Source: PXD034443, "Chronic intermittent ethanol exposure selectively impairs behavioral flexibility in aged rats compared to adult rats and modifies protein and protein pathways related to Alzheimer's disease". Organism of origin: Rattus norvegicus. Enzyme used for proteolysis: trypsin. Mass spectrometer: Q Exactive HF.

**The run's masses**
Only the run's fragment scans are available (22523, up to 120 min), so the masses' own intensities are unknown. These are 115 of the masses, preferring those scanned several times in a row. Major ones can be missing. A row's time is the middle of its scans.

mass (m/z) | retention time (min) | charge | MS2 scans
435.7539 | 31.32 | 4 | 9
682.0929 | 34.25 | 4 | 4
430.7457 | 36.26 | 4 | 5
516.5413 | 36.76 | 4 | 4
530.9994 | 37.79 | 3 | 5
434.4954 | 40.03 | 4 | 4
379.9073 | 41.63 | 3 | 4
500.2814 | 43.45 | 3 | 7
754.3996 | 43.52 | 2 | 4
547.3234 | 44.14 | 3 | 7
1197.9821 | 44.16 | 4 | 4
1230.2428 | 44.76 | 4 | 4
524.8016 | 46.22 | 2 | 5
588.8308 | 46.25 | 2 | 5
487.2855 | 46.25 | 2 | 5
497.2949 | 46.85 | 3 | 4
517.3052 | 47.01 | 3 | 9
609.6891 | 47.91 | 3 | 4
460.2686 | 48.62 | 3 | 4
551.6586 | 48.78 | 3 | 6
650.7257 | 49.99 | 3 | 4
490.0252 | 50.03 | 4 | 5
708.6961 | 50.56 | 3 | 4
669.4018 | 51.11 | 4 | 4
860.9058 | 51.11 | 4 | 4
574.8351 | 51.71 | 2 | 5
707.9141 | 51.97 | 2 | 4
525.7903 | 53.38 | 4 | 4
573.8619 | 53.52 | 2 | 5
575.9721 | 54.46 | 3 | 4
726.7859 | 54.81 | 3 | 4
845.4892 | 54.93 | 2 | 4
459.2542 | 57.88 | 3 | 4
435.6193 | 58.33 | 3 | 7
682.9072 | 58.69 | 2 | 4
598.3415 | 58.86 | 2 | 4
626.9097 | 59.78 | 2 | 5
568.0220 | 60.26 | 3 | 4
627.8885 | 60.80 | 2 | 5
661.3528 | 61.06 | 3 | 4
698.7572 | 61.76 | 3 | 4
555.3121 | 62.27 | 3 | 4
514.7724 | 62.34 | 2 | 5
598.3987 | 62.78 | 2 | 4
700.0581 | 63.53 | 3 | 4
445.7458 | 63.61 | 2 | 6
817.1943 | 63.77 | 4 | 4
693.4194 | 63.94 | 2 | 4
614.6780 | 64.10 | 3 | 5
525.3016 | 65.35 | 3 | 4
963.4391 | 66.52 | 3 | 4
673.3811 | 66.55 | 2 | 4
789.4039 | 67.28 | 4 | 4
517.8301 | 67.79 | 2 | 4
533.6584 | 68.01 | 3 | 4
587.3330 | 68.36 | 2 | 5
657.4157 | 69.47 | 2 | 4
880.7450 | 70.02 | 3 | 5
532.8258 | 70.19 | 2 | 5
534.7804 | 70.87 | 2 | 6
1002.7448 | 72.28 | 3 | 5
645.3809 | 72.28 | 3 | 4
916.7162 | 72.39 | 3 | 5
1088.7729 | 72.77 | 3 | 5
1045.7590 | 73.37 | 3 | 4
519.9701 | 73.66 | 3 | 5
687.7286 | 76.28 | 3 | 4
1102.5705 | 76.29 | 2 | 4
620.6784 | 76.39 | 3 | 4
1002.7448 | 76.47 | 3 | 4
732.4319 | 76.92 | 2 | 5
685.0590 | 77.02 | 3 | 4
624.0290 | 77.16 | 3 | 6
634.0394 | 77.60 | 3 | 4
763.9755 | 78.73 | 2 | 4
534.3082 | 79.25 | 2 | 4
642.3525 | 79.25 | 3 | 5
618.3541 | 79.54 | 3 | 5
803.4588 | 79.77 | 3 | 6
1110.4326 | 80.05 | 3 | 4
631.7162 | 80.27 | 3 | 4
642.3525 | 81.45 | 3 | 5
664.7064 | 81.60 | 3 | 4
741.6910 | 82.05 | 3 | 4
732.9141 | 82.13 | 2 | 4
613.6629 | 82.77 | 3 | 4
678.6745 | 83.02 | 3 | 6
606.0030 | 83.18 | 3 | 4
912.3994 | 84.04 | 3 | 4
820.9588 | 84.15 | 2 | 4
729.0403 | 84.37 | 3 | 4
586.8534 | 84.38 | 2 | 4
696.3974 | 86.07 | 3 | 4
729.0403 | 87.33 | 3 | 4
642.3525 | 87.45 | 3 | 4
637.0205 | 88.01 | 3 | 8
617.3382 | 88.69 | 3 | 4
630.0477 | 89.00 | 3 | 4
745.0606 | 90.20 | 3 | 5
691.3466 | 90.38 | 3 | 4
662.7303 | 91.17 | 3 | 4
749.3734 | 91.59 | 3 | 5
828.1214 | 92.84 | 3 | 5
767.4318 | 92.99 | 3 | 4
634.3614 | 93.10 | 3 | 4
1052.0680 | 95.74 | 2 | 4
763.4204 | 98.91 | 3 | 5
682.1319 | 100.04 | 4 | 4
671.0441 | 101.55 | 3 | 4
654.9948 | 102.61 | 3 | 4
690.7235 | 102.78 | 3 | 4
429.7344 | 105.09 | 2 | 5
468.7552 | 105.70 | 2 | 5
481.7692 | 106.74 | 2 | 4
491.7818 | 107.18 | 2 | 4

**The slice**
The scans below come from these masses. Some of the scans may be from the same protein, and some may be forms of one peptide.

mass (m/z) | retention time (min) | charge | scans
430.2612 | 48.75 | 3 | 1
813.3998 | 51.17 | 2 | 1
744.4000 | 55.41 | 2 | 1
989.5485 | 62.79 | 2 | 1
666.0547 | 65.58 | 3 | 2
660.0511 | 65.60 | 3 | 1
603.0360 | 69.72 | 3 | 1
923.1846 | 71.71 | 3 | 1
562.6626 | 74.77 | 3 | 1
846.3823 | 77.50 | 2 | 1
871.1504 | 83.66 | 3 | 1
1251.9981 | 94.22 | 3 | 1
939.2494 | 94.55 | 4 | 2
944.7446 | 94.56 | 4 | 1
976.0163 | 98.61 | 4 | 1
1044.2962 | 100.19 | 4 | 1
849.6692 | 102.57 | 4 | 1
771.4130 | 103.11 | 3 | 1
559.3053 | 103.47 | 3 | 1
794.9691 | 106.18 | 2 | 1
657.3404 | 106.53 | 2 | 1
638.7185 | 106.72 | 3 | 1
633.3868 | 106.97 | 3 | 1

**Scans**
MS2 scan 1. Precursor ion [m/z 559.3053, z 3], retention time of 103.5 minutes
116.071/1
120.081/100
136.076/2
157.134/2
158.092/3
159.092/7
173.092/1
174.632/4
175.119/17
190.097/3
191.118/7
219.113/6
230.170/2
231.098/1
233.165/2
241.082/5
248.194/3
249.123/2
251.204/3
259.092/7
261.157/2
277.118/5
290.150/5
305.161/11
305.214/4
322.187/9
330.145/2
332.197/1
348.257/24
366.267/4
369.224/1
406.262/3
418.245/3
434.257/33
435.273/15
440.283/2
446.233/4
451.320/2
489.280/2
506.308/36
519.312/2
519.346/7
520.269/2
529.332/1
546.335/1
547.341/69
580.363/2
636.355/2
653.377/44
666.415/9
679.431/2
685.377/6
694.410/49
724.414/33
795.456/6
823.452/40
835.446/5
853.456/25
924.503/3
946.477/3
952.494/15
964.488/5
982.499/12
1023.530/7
Peptide matches:
1. [TMTpro]-ELFEEAFAIFR [0.99]
Ions assigned:
175.119 y(1)
322.187 y(2)
435.273 y(3)
506.308 y(4)
653.377 y(5)
724.414 y(6)
853.456 y(7)
982.499 y(8)
434.257 b(1)
547.341 b(2)
694.410 b(3)
823.452 b(4)
952.494 b(5)
1023.530 b(6)
158.092 y(1)-NH3
305.161 y(2)-NH3
418.245 y(3)-NH3
489.280 y(4)-NH3
636.355 y(5)-NH3
835.446 y(7)-H2O
964.488 y(8)-H2O
529.332 b(2)-H2O
406.262 a(1)
519.346 a(2)
666.415 a(3)
795.456 a(4)
924.503 a(5)
191.118 AF-CO internal
219.113 AF internal
231.098 EE-CO internal
233.165 LF-CO internal
241.082 EE-H2O internal
249.123 FE-CO internal
259.092 EE internal
261.157 LF internal
277.118 FE internal
290.150 AFA internal
332.197 FAI internal
120.081 imm. F
305.214 intact tag

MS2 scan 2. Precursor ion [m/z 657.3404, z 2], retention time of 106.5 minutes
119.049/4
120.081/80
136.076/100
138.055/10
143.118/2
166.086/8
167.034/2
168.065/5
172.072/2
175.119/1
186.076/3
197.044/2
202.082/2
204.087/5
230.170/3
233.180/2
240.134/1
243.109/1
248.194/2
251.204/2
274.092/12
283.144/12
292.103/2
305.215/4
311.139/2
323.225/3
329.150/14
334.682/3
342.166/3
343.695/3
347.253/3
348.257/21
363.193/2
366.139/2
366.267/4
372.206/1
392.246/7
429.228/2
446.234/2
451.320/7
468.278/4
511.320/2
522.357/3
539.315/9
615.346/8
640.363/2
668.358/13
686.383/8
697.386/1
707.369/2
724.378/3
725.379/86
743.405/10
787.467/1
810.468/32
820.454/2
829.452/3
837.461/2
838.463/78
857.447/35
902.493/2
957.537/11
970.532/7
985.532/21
Peptide matches:
1. [TMTpro]-SFEGLFYF [0.99]
Ions assigned:
166.086 y(1)
329.150 y(2)
392.246 b(1)
539.315 b(2)
668.358 b(3)
725.379 b(4)
838.463 b(5)
985.532 b(6)
311.139 y(2)-H2O
707.369 b(4)-H2O
820.454 b(5)-H2O
511.320 a(2)
640.363 a(3)
697.386 a(4)
810.468 a(5)
957.537 a(6)
120.081 imm. F
136.076 imm. Y
305.215 intact tag

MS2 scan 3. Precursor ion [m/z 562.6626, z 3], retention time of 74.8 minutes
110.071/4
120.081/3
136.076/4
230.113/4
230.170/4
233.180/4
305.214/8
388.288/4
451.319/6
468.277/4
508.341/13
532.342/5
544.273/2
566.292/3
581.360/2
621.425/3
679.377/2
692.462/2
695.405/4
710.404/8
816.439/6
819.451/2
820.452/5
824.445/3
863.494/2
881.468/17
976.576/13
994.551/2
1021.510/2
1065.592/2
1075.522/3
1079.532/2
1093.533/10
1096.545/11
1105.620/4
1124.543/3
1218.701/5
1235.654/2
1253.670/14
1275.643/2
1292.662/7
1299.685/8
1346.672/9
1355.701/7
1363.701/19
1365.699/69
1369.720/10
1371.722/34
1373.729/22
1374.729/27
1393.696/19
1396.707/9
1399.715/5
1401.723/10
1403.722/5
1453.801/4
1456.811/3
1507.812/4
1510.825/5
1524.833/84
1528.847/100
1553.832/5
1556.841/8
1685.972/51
Peptide matches: unidentified

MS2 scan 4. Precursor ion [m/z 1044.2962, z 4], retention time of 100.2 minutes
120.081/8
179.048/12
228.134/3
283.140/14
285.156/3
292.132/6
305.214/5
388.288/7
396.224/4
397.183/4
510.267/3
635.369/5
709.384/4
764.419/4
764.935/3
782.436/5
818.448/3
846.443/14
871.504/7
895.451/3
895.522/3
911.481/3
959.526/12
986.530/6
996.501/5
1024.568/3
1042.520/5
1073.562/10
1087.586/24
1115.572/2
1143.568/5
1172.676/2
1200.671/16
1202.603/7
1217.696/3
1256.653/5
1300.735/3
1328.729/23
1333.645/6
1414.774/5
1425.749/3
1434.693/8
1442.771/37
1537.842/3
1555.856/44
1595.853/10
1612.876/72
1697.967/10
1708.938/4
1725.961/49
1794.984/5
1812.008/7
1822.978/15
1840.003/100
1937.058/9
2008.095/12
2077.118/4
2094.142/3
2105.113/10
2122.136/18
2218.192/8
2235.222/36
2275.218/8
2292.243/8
Peptide matches:
1. [TMTpro]-FQEHLQLQNLGINPANIGFSTLTMESDK[TMTpro]FIC[Carbamidomethyl] [0.99]
Ions assigned:
179.048 y(1)
292.132 y(2)
871.504 y(4)
986.530 y(5)
1073.562 y(6)
1202.603 y(7)
1333.645 y(8)
1434.693 y(9)
709.384 b(3)
846.443 b(4)
959.526 b(5)
1087.586 b(6)
1200.671 b(7)
1328.729 b(8)
1442.771 b(9)
1555.856 b(10)
1612.876 b(11)
1725.961 b(12)
1840.003 b(13)
1937.058 b(14)
2008.095 b(15)
2122.136 b(16)
2235.222 b(17)
2292.243 b(18)
1425.749 b(9)-NH3
1537.842 b(10)-H2O
1595.853 b(11)-NH3
1708.938 b(12)-NH3
1822.978 b(13)-NH3
2105.113 b(16)-NH3
2218.192 b(17)-NH3
2275.218 b(18)-NH3
818.448 a(4)
1172.676 a(7)
1300.735 a(8)
1414.774 a(9)
1697.967 a(12)
1812.008 a(13)
2094.142 a(16)
228.134 NL internal
283.140 NPA internal
285.156 NLG internal
396.224 INPA internal
397.183 NPAN internal
635.369 SDK[TMTpro] internal
782.436 SDK[TMTpro]F internal
120.081 imm. F
305.214 intact tag

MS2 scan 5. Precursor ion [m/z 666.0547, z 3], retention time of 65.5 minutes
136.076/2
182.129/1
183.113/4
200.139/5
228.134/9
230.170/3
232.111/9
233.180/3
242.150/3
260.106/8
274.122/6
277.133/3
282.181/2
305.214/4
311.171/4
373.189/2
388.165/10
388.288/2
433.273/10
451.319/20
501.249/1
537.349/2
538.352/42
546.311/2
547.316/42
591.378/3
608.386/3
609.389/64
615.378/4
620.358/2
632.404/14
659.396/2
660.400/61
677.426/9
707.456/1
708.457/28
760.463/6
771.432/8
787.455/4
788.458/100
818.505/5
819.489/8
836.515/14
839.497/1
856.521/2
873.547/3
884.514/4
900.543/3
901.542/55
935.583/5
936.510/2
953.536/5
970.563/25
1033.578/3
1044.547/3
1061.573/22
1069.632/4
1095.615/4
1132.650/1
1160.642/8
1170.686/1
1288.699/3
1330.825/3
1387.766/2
Peptide matches:
1. [TMTpro]-QNLQIC[Carbamidomethyl]VQVASK[TMTpro] [0.99]
Ions assigned:
451.319 y(1)
538.352 y(2)
609.389 y(3)
708.457 y(4)
836.515 y(5)
935.583 y(6)
1095.615 y(7)
433.273 b(1)
547.316 b(2)
660.400 b(3)
788.458 b(4)
901.542 b(5)
1061.573 b(6)
1160.642 b(7)
1288.699 b(8)
1387.766 b(9)
591.378 y(3)-H2O
818.505 y(5)-H2O
819.489 y(5)-NH3
771.432 b(4)-NH3
884.514 b(5)-NH3
1044.547 b(6)-NH3
632.404 a(3)
760.463 a(4)
873.547 a(5)
1033.578 a(6)
1132.650 a(7)
200.139 NL-CO internal
228.134 NL internal
232.111 C[Carbamidomethyl]V-CO internal
242.150 LQ internal
260.106 C[Carbamidomethyl]V internal
274.122 IC[Carbamidomethyl] internal
373.189 IC[Carbamidomethyl]V internal
388.165 C[Carbamidomethyl]VQ internal
501.249 QIC[Carbamidomethyl]V internal
305.214 intact tag

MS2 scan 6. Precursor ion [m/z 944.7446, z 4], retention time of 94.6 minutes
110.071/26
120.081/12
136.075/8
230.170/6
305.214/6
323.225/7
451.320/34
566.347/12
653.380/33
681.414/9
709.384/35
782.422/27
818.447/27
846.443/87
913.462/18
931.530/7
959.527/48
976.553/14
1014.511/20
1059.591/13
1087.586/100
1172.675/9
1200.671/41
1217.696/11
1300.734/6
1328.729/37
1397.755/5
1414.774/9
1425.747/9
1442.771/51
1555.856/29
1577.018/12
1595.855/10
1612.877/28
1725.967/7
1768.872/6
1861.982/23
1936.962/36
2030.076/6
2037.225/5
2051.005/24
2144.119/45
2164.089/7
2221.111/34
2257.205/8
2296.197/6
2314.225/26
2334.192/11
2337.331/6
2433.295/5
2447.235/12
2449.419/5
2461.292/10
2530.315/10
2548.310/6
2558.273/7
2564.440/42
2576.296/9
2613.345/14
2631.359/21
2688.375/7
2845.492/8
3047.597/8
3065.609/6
Peptide matches: no confident match

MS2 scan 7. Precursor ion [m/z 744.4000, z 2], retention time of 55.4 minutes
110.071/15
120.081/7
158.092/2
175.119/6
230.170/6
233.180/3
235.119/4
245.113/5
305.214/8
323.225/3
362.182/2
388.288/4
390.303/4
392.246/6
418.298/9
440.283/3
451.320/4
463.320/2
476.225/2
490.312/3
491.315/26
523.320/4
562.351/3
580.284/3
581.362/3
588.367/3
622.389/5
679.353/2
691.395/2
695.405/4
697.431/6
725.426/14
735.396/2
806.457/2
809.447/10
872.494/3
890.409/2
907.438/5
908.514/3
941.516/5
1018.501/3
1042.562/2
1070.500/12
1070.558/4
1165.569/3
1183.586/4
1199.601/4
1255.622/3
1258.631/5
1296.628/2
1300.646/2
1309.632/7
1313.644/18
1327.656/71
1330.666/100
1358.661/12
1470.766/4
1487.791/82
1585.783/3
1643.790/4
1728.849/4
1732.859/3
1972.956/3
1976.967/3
Peptide matches:
1. [TMTpro]-LYNNVSNFGR [0.85]
Ions assigned:
175.119 y(1)
580.284 y(5)
679.353 y(6)
907.438 y(8)
1070.500 y(9)
418.298 b(1)
581.362 b(2)
695.405 b(3)
809.447 b(4)
908.514 b(5)
158.092 y(1)-NH3
362.182 y(3)-NH3
476.225 y(4)-NH3
890.409 y(8)-NH3
390.303 a(1)
735.396 precursor-H2O++
1487.791 precursor
120.081 imm. F
305.214 intact tag

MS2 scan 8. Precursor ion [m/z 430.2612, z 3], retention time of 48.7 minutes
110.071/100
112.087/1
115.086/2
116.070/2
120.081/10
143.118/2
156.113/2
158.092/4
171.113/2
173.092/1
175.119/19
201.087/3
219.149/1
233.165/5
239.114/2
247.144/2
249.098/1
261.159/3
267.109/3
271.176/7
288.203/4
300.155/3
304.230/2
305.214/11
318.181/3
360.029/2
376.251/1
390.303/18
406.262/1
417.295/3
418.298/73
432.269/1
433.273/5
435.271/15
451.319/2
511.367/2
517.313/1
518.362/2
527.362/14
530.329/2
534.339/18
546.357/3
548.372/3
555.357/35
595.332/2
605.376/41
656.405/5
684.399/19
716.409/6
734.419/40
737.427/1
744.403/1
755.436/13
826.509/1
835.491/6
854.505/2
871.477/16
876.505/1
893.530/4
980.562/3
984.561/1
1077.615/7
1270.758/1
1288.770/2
Peptide matches:
1. [TMTpro]-LHEAVFLR [0.99]
Ions assigned:
175.119 y(1)
288.203 y(2)
435.271 y(3)
534.339 y(4)
605.376 y(5)
734.419 y(6)
871.477 y(7)
418.298 b(1)
555.357 b(2)
684.399 b(3)
755.436 b(4)
854.505 b(5)
158.092 y(1)-NH3
271.176 y(2)-NH3
517.313 y(4)-NH3
716.409 y(6)-H2O
737.427 b(4)-H2O
390.303 a(1)
527.362 a(2)
656.405 a(3)
826.509 a(5)
1288.770 precursor
143.118 AV-CO internal
171.113 AV internal
173.092 EA-CO internal
201.087 EA internal
219.149 VF-CO internal
233.165 FL-CO internal
239.114 HE-CO internal
247.144 VF internal
249.098 HE-H2O internal
261.159 FL internal
267.109 HE internal
300.155 EAV internal
318.181 AVF internal
110.071 imm. H
112.087 imm. R-NH3
120.081 imm. F
305.214 intact tag

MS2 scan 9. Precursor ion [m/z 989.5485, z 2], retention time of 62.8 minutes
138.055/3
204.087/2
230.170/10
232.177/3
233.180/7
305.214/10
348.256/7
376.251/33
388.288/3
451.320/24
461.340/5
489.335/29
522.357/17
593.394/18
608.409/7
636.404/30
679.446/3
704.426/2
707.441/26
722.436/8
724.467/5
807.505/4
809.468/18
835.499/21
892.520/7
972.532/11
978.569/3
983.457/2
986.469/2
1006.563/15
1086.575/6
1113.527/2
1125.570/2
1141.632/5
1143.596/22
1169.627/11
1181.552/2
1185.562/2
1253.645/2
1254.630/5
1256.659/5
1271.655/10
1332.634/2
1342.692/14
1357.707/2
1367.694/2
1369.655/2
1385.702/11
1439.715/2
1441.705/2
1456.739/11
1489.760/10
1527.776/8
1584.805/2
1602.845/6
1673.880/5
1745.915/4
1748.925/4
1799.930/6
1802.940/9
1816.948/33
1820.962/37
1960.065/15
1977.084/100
Peptide matches:
1. [TMTpro]-ALFAQGNYSEAAK[TMTpro] [0.99]
Ions assigned:
451.320 y(1)
522.357 y(2)
593.394 y(3)
722.436 y(4)
809.468 y(5)
972.532 y(6)
1086.575 y(7)
1143.596 y(8)
1271.655 y(9)
1342.692 y(10)
1489.760 y(11)
1602.845 y(12)
376.251 b(1)
489.335 b(2)
636.404 b(3)
707.441 b(4)
835.499 b(5)
892.520 b(6)
1006.563 b(7)
1169.627 b(8)
1256.659 b(9)
1385.702 b(10)
1456.739 b(11)
1527.776 b(12)
704.426 y(4)-H2O
1253.645 y(9)-H2O
1254.630 y(9)-NH3
1367.694 b(10)-H2O
1439.715 b(11)-NH3
348.256 a(1)
461.340 a(2)
608.409 a(3)
679.446 a(4)
807.505 a(5)
978.569 a(7)
1141.632 a(8)
1357.707 a(10)
305.214 intact tag

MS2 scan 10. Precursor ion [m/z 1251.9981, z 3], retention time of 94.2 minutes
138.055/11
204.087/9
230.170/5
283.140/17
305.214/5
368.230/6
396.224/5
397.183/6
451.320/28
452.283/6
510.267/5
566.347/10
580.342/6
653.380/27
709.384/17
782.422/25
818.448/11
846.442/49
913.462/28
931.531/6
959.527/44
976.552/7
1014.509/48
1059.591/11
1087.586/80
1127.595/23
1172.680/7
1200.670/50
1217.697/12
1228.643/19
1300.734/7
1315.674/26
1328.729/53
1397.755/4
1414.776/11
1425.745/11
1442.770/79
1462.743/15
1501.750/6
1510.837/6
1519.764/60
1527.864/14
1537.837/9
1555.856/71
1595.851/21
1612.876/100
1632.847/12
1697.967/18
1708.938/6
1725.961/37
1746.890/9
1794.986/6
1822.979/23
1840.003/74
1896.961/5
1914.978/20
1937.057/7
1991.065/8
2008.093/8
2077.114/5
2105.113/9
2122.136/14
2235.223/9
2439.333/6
Against scan 4, the neutral mass is about 420.18 Da lighter. Shared peaks include that scan's b(10), b(11), b(12), b(13), b(14), b(15), b(16) and b(17). Moved by the same mass: scan 4's y(4) to 451.320 (y(1) here), y(5) to 566.347 (y(2) here), y(6) to 653.380 (y(3) here), y(7) to 782.422 (y(4) here), y(8) to 913.462 (y(5) here).
Peptide matches:
1. [TMTpro]-FQEHLQLQNLGINPANIGFSTLTMESDK[TMTpro] [0.99]
Ions assigned:
451.320 y(1)
566.347 y(2)
653.380 y(3)
782.422 y(4)
913.462 y(5)
1014.509 y(6)
1127.595 y(7)
1228.643 y(8)
1315.674 y(9)
1462.743 y(10)
1519.764 y(11)
1632.847 y(12)
1746.890 y(13)
1914.978 y(15)
452.283 b(1)
580.342 b(2)
709.384 b(3)
846.442 b(4)
959.527 b(5)
1087.586 b(6)
1200.670 b(7)
1328.729 b(8)
1442.770 b(9)
1555.856 b(10)
1612.876 b(11)
1725.961 b(12)
1840.003 b(13)
1937.057 b(14)
2008.093 b(15)
2122.136 b(16)
2235.223 b(17)
1501.750 y(11)-H2O
1896.961 y(15)-H2O
1425.745 b(9)-NH3
1537.837 b(10)-H2O
1595.851 b(11)-NH3
1708.938 b(12)-NH3
1822.979 b(13)-NH3
1991.065 b(15)-NH3
2105.113 b(16)-NH3
818.448 a(4)
931.531 a(5)
1059.591 a(6)
1172.680 a(7)
1300.734 a(8)
1414.776 a(9)
1527.864 a(10)
1697.967 a(12)
283.140 NPA internal
396.224 INPA internal
397.183 NPAN internal
305.214 intact tag

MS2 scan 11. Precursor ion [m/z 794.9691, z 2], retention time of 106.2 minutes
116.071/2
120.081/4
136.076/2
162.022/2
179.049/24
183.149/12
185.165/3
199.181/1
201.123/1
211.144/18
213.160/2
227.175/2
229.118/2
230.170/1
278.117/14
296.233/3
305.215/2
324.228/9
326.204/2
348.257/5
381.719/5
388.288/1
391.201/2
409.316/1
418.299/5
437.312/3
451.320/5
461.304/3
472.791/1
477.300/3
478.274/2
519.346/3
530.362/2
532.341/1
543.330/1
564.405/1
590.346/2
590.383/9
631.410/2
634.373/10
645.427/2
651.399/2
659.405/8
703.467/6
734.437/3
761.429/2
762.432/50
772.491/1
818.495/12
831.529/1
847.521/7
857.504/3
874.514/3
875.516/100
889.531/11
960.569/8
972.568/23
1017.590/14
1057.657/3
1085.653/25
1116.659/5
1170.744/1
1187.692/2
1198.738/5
Peptide matches:
1. [TMTpro]-LTDQLPLIIVC[Carbamidomethyl] [0.99]
Ions assigned:
179.049 y(1)
278.117 y(2)
391.201 y(3)
418.299 b(1)
519.346 b(2)
634.373 b(3)
762.432 b(4)
875.516 b(5)
972.568 b(6)
1085.653 b(7)
1198.738 b(8)
857.504 b(5)-H2O
734.437 a(4)
847.521 a(5)
1057.657 a(7)
1170.744 a(8)
183.149 LP-CO internal
185.165 IV-CO internal
199.181 LI-CO internal
211.144 LP internal
213.160 IV internal
227.175 LI internal
324.228 LPL internal
437.312 LPLI internal
305.215 intact tag

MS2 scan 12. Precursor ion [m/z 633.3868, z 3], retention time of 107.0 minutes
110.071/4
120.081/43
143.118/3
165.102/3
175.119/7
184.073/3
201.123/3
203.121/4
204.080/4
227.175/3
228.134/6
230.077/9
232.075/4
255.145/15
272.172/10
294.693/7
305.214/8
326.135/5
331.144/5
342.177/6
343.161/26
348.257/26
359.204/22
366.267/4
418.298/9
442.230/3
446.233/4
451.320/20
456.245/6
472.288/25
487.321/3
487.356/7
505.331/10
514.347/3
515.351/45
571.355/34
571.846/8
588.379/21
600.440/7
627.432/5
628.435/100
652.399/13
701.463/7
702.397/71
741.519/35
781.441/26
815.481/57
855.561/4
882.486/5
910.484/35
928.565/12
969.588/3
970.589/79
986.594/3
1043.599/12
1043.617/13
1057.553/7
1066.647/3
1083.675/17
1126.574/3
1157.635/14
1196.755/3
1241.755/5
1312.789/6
Peptide matches:
1. [TMTpro]-PLLLNDLLMVLSPR [0.99]
Ions assigned:
175.119 y(1)
272.172 y(2)
359.204 y(3)
472.288 y(4)
571.355 y(5)
702.397 y(6)
815.481 y(7)
928.565 y(8)
1043.599 y(9)
1157.635 y(10)
515.351 b(2)
628.435 b(3)
741.519 b(4)
855.561 b(5)
970.589 b(6)
1083.675 b(7)
1196.755 b(8)
255.145 y(2)-NH3
342.177 y(3)-NH3
228.134 y(4)-NH3++
1066.647 b(7)-NH3
487.356 a(2)
600.440 a(3)
201.123 LS internal
227.175 LL internal
230.077 ND internal
343.161 LND internal
456.245 LLND internal
305.214 intact tag

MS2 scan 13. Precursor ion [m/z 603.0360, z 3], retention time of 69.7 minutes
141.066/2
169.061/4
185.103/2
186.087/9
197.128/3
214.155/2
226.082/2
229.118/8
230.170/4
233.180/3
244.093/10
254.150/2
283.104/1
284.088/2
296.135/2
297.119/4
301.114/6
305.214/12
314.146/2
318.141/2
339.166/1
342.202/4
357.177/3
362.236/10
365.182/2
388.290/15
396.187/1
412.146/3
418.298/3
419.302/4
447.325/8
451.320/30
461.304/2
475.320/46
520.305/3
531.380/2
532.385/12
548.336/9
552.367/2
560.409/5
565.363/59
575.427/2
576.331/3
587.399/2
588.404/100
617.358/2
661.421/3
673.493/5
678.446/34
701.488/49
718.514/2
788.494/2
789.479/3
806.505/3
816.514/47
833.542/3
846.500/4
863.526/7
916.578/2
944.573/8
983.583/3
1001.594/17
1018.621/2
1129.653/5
Peptide matches:
1. [TMTpro]-GILLDQGQLNK[TMTpro] [0.99]
Ions assigned:
451.320 y(1)
565.363 y(2)
678.446 y(3)
806.505 y(4)
863.526 y(5)
362.236 b(1)
475.320 b(2)
588.404 b(3)
701.488 b(4)
816.514 b(5)
944.573 b(6)
1001.594 b(7)
1129.653 b(8)
548.336 y(2)-NH3
661.421 y(3)-NH3
788.494 y(4)-H2O
789.479 y(4)-NH3
846.500 y(5)-NH3
983.583 b(7)-H2O
447.325 a(2)
560.409 a(3)
673.493 a(4)
916.578 a(6)
186.087 QG internal
229.118 LD internal
244.093 DQ internal
301.114 DQG internal
314.146 QGQ internal
342.202 LLD internal
357.177 LDQ internal
305.214 intact tag

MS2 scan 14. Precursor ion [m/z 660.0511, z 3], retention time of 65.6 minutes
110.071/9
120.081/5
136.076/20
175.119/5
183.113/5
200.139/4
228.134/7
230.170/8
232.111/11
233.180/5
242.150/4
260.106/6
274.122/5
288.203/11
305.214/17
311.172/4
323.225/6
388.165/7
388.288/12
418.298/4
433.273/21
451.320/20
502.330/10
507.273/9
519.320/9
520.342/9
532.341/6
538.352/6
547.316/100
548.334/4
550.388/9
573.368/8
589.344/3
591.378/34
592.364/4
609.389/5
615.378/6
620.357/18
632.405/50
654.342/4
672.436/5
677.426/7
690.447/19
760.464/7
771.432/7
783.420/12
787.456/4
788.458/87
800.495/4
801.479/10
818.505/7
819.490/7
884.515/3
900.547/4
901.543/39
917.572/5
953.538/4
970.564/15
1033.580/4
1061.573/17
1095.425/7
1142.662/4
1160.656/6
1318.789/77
Peptide matches: no peptide assigned

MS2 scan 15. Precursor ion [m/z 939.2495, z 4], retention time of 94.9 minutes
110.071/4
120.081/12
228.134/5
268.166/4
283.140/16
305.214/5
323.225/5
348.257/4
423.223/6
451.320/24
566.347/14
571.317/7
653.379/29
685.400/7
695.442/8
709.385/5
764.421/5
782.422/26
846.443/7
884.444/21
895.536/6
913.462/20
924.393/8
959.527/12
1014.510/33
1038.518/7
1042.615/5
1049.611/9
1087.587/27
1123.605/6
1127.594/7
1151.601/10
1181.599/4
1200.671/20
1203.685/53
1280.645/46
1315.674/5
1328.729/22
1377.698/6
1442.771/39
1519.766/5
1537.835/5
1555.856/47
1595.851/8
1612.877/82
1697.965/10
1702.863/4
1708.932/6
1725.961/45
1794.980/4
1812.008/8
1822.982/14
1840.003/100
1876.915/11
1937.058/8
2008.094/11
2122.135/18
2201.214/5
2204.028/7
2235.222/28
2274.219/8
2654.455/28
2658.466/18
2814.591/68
Same neutral mass as scan 10, in a different charge state. Recurring here: that scan's y(2), y(3), y(4), y(5), y(6), y(7), y(9) and y(11).
Peptide matches:
1. [TMTpro]-FQEHLQLQNLGINPANIGFSTLTMESDK[TMTpro] [0.99]
Ions assigned:
451.320 y(1)
566.347 y(2)
653.379 y(3)
782.422 y(4)
913.462 y(5)
1014.510 y(6)
1127.594 y(7)
1315.674 y(9)
1519.766 y(11)
709.385 b(3)
846.443 b(4)
959.527 b(5)
1087.587 b(6)
1200.671 b(7)
1328.729 b(8)
1442.771 b(9)
1555.856 b(10)
1612.877 b(11)
1725.961 b(12)
1840.003 b(13)
1937.058 b(14)
2008.094 b(15)
2122.135 b(16)
2235.222 b(17)
1537.835 b(10)-H2O
1595.851 b(11)-NH3
1708.932 b(12)-NH3
1822.982 b(13)-NH3
2274.219 b(18)-H2O
1697.965 a(12)
1812.008 a(13)
228.134 NL internal
283.140 NPA internal
110.071 imm. H
120.081 imm. F
305.214 intact tag

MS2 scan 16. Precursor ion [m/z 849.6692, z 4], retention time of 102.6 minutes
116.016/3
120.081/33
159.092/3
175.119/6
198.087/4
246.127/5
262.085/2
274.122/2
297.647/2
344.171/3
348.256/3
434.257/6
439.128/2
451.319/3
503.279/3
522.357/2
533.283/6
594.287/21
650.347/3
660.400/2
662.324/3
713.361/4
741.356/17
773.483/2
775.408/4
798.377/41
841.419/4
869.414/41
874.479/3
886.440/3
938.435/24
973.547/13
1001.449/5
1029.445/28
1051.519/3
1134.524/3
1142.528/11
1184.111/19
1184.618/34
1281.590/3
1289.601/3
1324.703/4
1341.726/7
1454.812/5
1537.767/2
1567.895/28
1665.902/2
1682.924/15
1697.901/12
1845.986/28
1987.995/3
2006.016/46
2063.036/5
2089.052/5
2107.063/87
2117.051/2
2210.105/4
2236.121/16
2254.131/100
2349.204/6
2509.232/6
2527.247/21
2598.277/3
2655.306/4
Peptide matches:
1. [TMTpro]-EC[Carbamidomethyl]FGAC[Carbamidomethyl]LFTC[Carbamidomethyl]YDLLRPDVVLETAWR [0.99]
Ions assigned:
175.119 y(1)
533.283 y(4)
662.324 y(5)
775.408 y(6)
874.479 y(7)
973.547 y(8)
1341.726 y(11)
1454.812 y(12)
1567.895 y(13)
1682.924 y(14)
1845.986 y(15)
2006.016 y(16)
2107.063 y(17)
2254.131 y(18)
1184.111 y(19)++
2527.247 y(20)
2598.277 y(21)
2655.306 y(22)
434.257 b(1)
594.287 b(2)
741.356 b(3)
798.377 b(4)
869.414 b(5)
1029.445 b(6)
1142.528 b(7)
1289.601 b(8)
344.171 y(2)-NH3
1324.703 y(11)-NH3
1665.902 y(14)-NH3
1987.995 y(16)-H2O
2089.052 y(17)-H2O
2236.121 y(18)-H2O
2349.204 y(19)-H2O
2509.232 y(20)-H2O
713.361 a(3)
841.419 a(5)
1001.449 a(6)
246.127 C[Carbamidomethyl]L-CO internal
262.085 TC[Carbamidomethyl] internal
274.122 C[Carbamidomethyl]L internal
439.128 C[Carbamidomethyl]YD internal
120.081 imm. F
159.092 imm. W
1184.618 y(19)++ 13C

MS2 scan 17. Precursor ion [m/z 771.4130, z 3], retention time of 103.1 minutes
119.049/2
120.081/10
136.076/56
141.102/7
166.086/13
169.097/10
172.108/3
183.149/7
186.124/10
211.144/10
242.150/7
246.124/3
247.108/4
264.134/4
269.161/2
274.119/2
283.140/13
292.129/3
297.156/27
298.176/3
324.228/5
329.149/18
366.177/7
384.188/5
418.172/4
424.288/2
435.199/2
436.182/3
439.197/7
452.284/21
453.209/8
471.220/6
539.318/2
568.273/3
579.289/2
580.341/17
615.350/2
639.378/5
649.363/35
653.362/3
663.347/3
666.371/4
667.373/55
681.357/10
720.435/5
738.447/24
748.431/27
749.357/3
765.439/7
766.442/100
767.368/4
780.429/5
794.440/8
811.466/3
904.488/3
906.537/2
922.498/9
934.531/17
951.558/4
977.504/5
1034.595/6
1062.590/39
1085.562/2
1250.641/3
Peptide matches:
1. [TMTpro]-FQSVPAQPGQTSPLLQYF [0.99]
Ions assigned:
166.086 y(1)
329.149 y(2)
780.429 y(6)
1250.641 y(11)
452.284 b(1)
580.341 b(2)
667.373 b(3)
766.442 b(4)
934.531 b(6)
1062.590 b(7)
439.197 y(3)-H2O
649.363 b(3)-H2O
748.431 b(4)-H2O
424.288 a(1)
639.378 a(3)
738.447 a(4)
906.537 a(6)
1034.595 a(7)
141.102 PA-CO internal
169.097 PA internal
183.149 PL-CO internal
211.144 PL internal
242.150 LQ internal
264.134 QY-CO internal
283.140 QPG internal
292.129 QY internal
297.156 PAQ internal
298.176 SPL internal
324.228 PLL internal
384.188 PGQT internal
471.220 PGQTS internal
568.273 PGQTSP internal
579.289 PAQPGQ internal
615.350 PLLQY internal
120.081 imm. F
136.076 imm. Y

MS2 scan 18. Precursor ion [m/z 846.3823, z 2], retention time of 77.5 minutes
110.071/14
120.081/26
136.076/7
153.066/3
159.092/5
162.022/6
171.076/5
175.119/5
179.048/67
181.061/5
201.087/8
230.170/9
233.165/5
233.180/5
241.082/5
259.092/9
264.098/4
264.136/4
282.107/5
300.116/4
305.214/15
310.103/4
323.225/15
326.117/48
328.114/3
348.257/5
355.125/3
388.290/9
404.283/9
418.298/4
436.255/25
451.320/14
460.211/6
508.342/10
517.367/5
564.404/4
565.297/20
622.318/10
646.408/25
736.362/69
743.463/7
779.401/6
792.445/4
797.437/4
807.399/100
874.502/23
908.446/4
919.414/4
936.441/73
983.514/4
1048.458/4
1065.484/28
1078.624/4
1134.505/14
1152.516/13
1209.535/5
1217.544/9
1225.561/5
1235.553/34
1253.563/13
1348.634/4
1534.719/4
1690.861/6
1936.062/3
Peptide matches:
1. [TMTpro]-MEGNAEESTLFC[Carbamidomethyl] [0.99]
Ions assigned:
179.048 y(1)
326.117 y(2)
436.255 b(1)
565.297 b(2)
622.318 b(3)
736.362 b(4)
807.399 b(5)
936.441 b(6)
1065.484 b(7)
1152.516 b(8)
1253.563 b(9)
919.414 b(6)-NH3
1048.458 b(7)-NH3
1134.505 b(8)-H2O
1235.553 b(9)-H2O
1348.634 b(10)-H2O
779.401 a(5)
908.446 a(6)
1225.561 a(9)
201.087 AE internal
241.082 EE-H2O internal
259.092 EE internal
120.081 imm. F
305.214 intact tag

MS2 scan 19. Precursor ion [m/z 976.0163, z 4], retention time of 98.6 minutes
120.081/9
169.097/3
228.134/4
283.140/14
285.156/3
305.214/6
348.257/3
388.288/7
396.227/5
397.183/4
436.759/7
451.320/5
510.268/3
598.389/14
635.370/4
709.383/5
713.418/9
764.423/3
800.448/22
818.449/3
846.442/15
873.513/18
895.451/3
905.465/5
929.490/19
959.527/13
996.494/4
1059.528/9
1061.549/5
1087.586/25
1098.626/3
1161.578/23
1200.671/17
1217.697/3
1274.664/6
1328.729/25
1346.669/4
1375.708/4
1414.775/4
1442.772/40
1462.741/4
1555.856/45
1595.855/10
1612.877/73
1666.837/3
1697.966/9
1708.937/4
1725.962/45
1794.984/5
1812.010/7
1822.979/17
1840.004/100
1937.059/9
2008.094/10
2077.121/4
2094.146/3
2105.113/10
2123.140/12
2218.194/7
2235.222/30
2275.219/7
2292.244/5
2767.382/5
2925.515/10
Against scan 10, this peptide measures about 147.06 Da heavier. Recurring here: that scan's b(9), b(10), b(11), b(12), b(13), b(14), b(15) and b(17). Moved by the same mass: scan 10's y(1) to 598.389 (y(2) here), y(2) to 713.418 (y(3) here), y(3) to 800.448 (y(4) here), y(4) to 929.490 (y(5) here), y(6) to 1161.578 (y(7) here).
Peptide matches:
1. [TMTpro]-FQEHLQLQNLGINPANIGFSTLTMESDK[TMTpro]F [0.99]
Ions assigned:
598.389 y(2)
713.418 y(3)
800.448 y(4)
929.490 y(5)
1161.578 y(7)
1274.664 y(8)
1375.708 y(9)
1462.741 y(10)
1666.837 y(12)
709.383 b(3)
846.442 b(4)
959.527 b(5)
1087.586 b(6)
1200.671 b(7)
1328.729 b(8)
1442.772 b(9)
1555.856 b(10)
1612.877 b(11)
1725.962 b(12)
1840.004 b(13)
1937.059 b(14)
2008.094 b(15)
2235.222 b(17)
2292.244 b(18)
2925.515 y(24)-NH3
1595.855 b(11)-NH3
1708.937 b(12)-NH3
1822.979 b(13)-NH3
2105.113 b(16)-NH3
2218.194 b(17)-NH3
2275.219 b(18)-NH3
818.449 a(4)
1414.775 a(9)
1697.966 a(12)
1812.010 a(13)
169.097 PA internal
228.134 NL internal
283.140 NPA internal
285.156 NLG internal
396.227 INPA internal
397.183 NPAN internal
635.370 SDK[TMTpro] internal
120.081 imm. F
305.214 intact tag

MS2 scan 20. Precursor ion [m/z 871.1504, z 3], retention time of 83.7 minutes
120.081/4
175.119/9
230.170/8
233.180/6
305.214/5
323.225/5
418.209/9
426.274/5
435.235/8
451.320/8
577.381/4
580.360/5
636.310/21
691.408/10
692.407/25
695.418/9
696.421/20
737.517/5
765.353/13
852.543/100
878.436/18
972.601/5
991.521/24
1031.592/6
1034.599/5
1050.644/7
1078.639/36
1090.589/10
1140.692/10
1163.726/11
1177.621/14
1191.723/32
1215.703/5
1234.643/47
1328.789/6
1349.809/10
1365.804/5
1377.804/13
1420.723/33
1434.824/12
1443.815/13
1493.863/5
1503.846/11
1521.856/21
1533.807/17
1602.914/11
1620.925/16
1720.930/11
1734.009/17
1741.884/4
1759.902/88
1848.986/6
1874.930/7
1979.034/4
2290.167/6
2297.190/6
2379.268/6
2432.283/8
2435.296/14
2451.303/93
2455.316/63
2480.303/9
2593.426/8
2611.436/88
Peptide matches:
1. [TMTpro]-K[TMTpro]DPELWGSVLLESNPYR [0.99]
Ions assigned:
175.119 y(1)
435.235 y(3)
636.310 y(5)
765.353 y(6)
878.436 y(7)
991.521 y(8)
1090.589 y(9)
1177.621 y(10)
1234.643 y(11)
1420.723 y(12)
1533.807 y(13)
1759.902 y(15)
1874.930 y(16)
737.517 b(1)
852.543 b(2)
1078.639 b(4)
1191.723 b(5)
1377.804 b(6)
1434.824 b(7)
1521.856 b(8)
1620.925 b(9)
1734.009 b(10)
418.209 y(3)-NH3
1741.884 y(15)-H2O
1503.846 b(8)-H2O
1602.914 b(9)-H2O
1050.644 a(4)
1163.726 a(5)
1349.809 a(6)
1493.863 a(8)
2611.436 precursor
305.214 intact tag

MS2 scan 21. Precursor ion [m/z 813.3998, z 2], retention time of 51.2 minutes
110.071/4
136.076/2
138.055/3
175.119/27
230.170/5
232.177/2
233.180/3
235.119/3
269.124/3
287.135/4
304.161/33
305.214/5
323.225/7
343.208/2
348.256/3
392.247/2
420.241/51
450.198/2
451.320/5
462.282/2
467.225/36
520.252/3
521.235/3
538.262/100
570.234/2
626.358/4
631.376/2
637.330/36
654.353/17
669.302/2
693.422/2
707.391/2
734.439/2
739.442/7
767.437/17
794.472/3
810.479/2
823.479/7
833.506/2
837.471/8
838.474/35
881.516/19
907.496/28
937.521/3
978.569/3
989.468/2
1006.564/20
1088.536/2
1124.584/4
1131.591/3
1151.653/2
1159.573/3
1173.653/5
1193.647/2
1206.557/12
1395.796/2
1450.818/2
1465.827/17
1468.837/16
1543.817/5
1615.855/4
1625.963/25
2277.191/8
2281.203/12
Peptide matches:
1. [TMTpro]-DPHLAC[Trioxidation]VAYER [0.90]
Ions assigned:
175.119 y(1)
304.161 y(2)
467.225 y(3)
538.262 y(4)
637.330 y(5)
1206.557 y(10)
420.241 b(1)
654.353 b(3)
767.437 b(4)
838.474 b(5)
989.468 b(6)
1088.536 b(7)
1159.573 b(8)
287.135 y(2)-NH3
450.198 y(3)-NH3
520.252 y(4)-H2O
521.235 y(4)-NH3
392.247 a(1)
626.358 a(3)
739.442 a(4)
810.479 a(5)
235.119 PH internal
570.234 PHLAC[Trioxidation] internal
669.302 PHLAC[Trioxidation]V internal
110.071 imm. H
136.076 imm. Y
305.214 intact tag

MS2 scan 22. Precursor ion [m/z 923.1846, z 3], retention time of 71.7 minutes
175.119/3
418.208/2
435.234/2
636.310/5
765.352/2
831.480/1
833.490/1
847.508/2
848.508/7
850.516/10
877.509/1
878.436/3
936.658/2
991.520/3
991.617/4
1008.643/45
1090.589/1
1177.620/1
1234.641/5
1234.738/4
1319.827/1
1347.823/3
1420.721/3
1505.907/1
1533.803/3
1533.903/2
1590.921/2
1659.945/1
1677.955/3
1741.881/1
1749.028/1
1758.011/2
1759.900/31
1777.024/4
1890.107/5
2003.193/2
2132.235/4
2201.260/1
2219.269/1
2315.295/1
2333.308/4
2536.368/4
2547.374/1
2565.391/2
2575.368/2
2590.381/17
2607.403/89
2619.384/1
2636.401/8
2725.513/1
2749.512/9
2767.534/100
Against scan 20, this peptide measures about 156.10 Da heavier. The peaks in common include scan 20's y(7), y(8), y(9), y(10), y(11), y(12), y(13) and y(15). Shifted by that mass: that scan's b(2) to 1008.643 (b(3) here), b(4) to 1234.738 (b(5) here), b(5) to 1347.823 (b(6) here), b(6) to 1533.903 (b(7) here), b(7) to 1590.921 (b(8) here).
Peptide matches:
1. [TMTpro]-RK[TMTpro]DPELWGSVLLESNPYR [0.99]
Ions assigned:
175.119 y(1)
435.234 y(3)
636.310 y(5)
765.352 y(6)
878.436 y(7)
991.520 y(8)
1090.589 y(9)
1177.620 y(10)
1234.641 y(11)
1420.721 y(12)
1533.803 y(13)
1759.900 y(15)
1008.643 b(3)
1234.738 b(5)
1347.823 b(6)
1533.903 b(7)
1590.921 b(8)
1677.955 b(9)
1777.024 b(10)
1890.107 b(11)
2003.193 b(12)
2132.235 b(13)
2219.269 b(14)
2333.308 b(15)
418.208 y(3)-NH3
1741.881 y(15)-H2O
991.617 b(3)-NH3
1659.945 b(9)-H2O
2201.260 b(14)-H2O
2315.295 b(15)-H2O
1319.827 a(6)
1505.907 a(7)
1749.028 a(10)
2767.534 precursor

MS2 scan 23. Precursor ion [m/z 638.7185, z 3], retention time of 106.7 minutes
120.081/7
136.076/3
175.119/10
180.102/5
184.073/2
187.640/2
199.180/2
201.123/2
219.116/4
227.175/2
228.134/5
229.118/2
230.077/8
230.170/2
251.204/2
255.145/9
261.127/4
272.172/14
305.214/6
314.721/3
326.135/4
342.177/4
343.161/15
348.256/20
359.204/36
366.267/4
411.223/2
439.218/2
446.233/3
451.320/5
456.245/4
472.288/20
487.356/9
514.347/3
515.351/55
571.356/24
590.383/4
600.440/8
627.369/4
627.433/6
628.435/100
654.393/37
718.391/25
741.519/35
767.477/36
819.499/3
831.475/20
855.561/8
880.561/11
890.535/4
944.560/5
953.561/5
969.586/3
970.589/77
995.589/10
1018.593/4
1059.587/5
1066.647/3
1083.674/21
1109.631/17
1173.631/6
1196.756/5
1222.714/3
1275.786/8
Against scan 12, this peptide measures about 16.00 Da heavier. Recurring here: that scan's b(6), b(7), b(8), y(1), y(2), y(3), y(4) and y(5). Moved by the same mass: scan 12's y(6) to 718.391, y(7) to 831.475, y(8) to 944.560, y(9) to 1059.587, y(10) to 1173.631.
Peptide matches:
1. [TMTpro]-PLLLNDLLM[Oxidation]VLSPR [0.99]
Ions assigned:
175.119 y(1)
272.172 y(2)
359.204 y(3)
472.288 y(4)
571.356 y(5)
718.391 y(6)
831.475 y(7)
944.560 y(8)
1059.587 y(9)
1173.631 y(10)
515.351 b(2)
628.435 b(3)
741.519 b(4)
855.561 b(5)
970.589 b(6)
1083.674 b(7)
1196.756 b(8)
255.145 y(2)-NH3
342.177 y(3)-NH3
228.134 y(4)-NH3++
654.393 y(6)-CH4SO
767.477 y(7)-CH4SO
880.561 y(8)-CH4SO
995.589 y(9)-CH4SO
1109.631 y(10)-CH4SO
1222.714 y(11)-CH4SO
953.561 b(6)-NH3
1066.647 b(7)-NH3
487.356 a(2)
600.440 a(3)
199.180 LL-CO internal
201.123 LS internal
227.175 LL internal
229.118 DL internal
230.077 ND internal
261.127 LM[Oxidation] internal
343.161 LND internal
456.245 LLND internal
305.214 intact tag

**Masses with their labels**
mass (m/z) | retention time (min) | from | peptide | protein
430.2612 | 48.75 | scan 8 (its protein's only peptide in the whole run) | [TMTpro]-LHEAVFLR | Acy1a (or a close relative) (rests on one peptide)
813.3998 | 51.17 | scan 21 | [TMTpro]-DPHLAC[Trioxidation]VAYER | Cltc
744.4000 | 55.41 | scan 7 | [TMTpro]-LYNNVSNFGR | Cltc
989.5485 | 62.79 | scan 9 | [TMTpro]-ALFAQGNYSEAAK[TMTpro] | Cltc
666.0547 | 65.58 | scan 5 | [TMTpro]-QNLQIC[Carbamidomethyl]VQVASK[TMTpro] | a variant or close relative of Cltc
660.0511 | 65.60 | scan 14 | unknown | -
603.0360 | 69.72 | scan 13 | [TMTpro]-GILLDQGQLNK[TMTpro] | Cltc
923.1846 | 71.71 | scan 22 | [TMTpro]-RK[TMTpro]DPELWGSVLLESNPYR | Cltc
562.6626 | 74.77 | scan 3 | unknown | -
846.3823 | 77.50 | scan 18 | [TMTpro]-MEGNAEESTLFC[Carbamidomethyl] | Cltc
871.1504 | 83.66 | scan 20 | [TMTpro]-K[TMTpro]DPELWGSVLLESNPYR | Cltc
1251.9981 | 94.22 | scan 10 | [TMTpro]-FQEHLQLQNLGINPANIGFSTLTMESDK[TMTpro] | Cltc
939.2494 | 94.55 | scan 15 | [TMTpro]-FQEHLQLQNLGINPANIGFSTLTMESDK[TMTpro] | Cltc
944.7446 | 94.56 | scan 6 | unknown | -
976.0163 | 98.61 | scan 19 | [TMTpro]-FQEHLQLQNLGINPANIGFSTLTMESDK[TMTpro]F | Cltc
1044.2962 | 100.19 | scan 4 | [TMTpro]-FQEHLQLQNLGINPANIGFSTLTMESDK[TMTpro]FIC[Carbamidomethyl] | Cltc
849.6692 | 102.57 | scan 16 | [TMTpro]-EC[Carbamidomethyl]FGAC[Carbamidomethyl]LFTC[Carbamidomethyl]YDLLRPDVVLETAWR | Cltc
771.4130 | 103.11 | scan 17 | [TMTpro]-FQSVPAQPGQTSPLLQYF | Cltc
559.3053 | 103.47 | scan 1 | [TMTpro]-ELFEEAFAIFR | Cltc
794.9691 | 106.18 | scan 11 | [TMTpro]-LTDQLPLIIVC[Carbamidomethyl] | Cltc
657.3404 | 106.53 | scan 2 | [TMTpro]-SFEGLFYF | Cltc
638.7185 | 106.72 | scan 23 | [TMTpro]-PLLLNDLLM[Oxidation]VLSPR | Cltc
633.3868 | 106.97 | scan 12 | [TMTpro]-PLLLNDLLMVLSPR | Cltc

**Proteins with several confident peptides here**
- Scans 1, 2, 4, 5, 7, 9, 10, 11, 12, 13, 15, 16, 17, 18, 19, 20, 21, 22 and 23: 17 peptides of Clathrin heavy chain 1 (Cltc, P11442) or of its close relatives.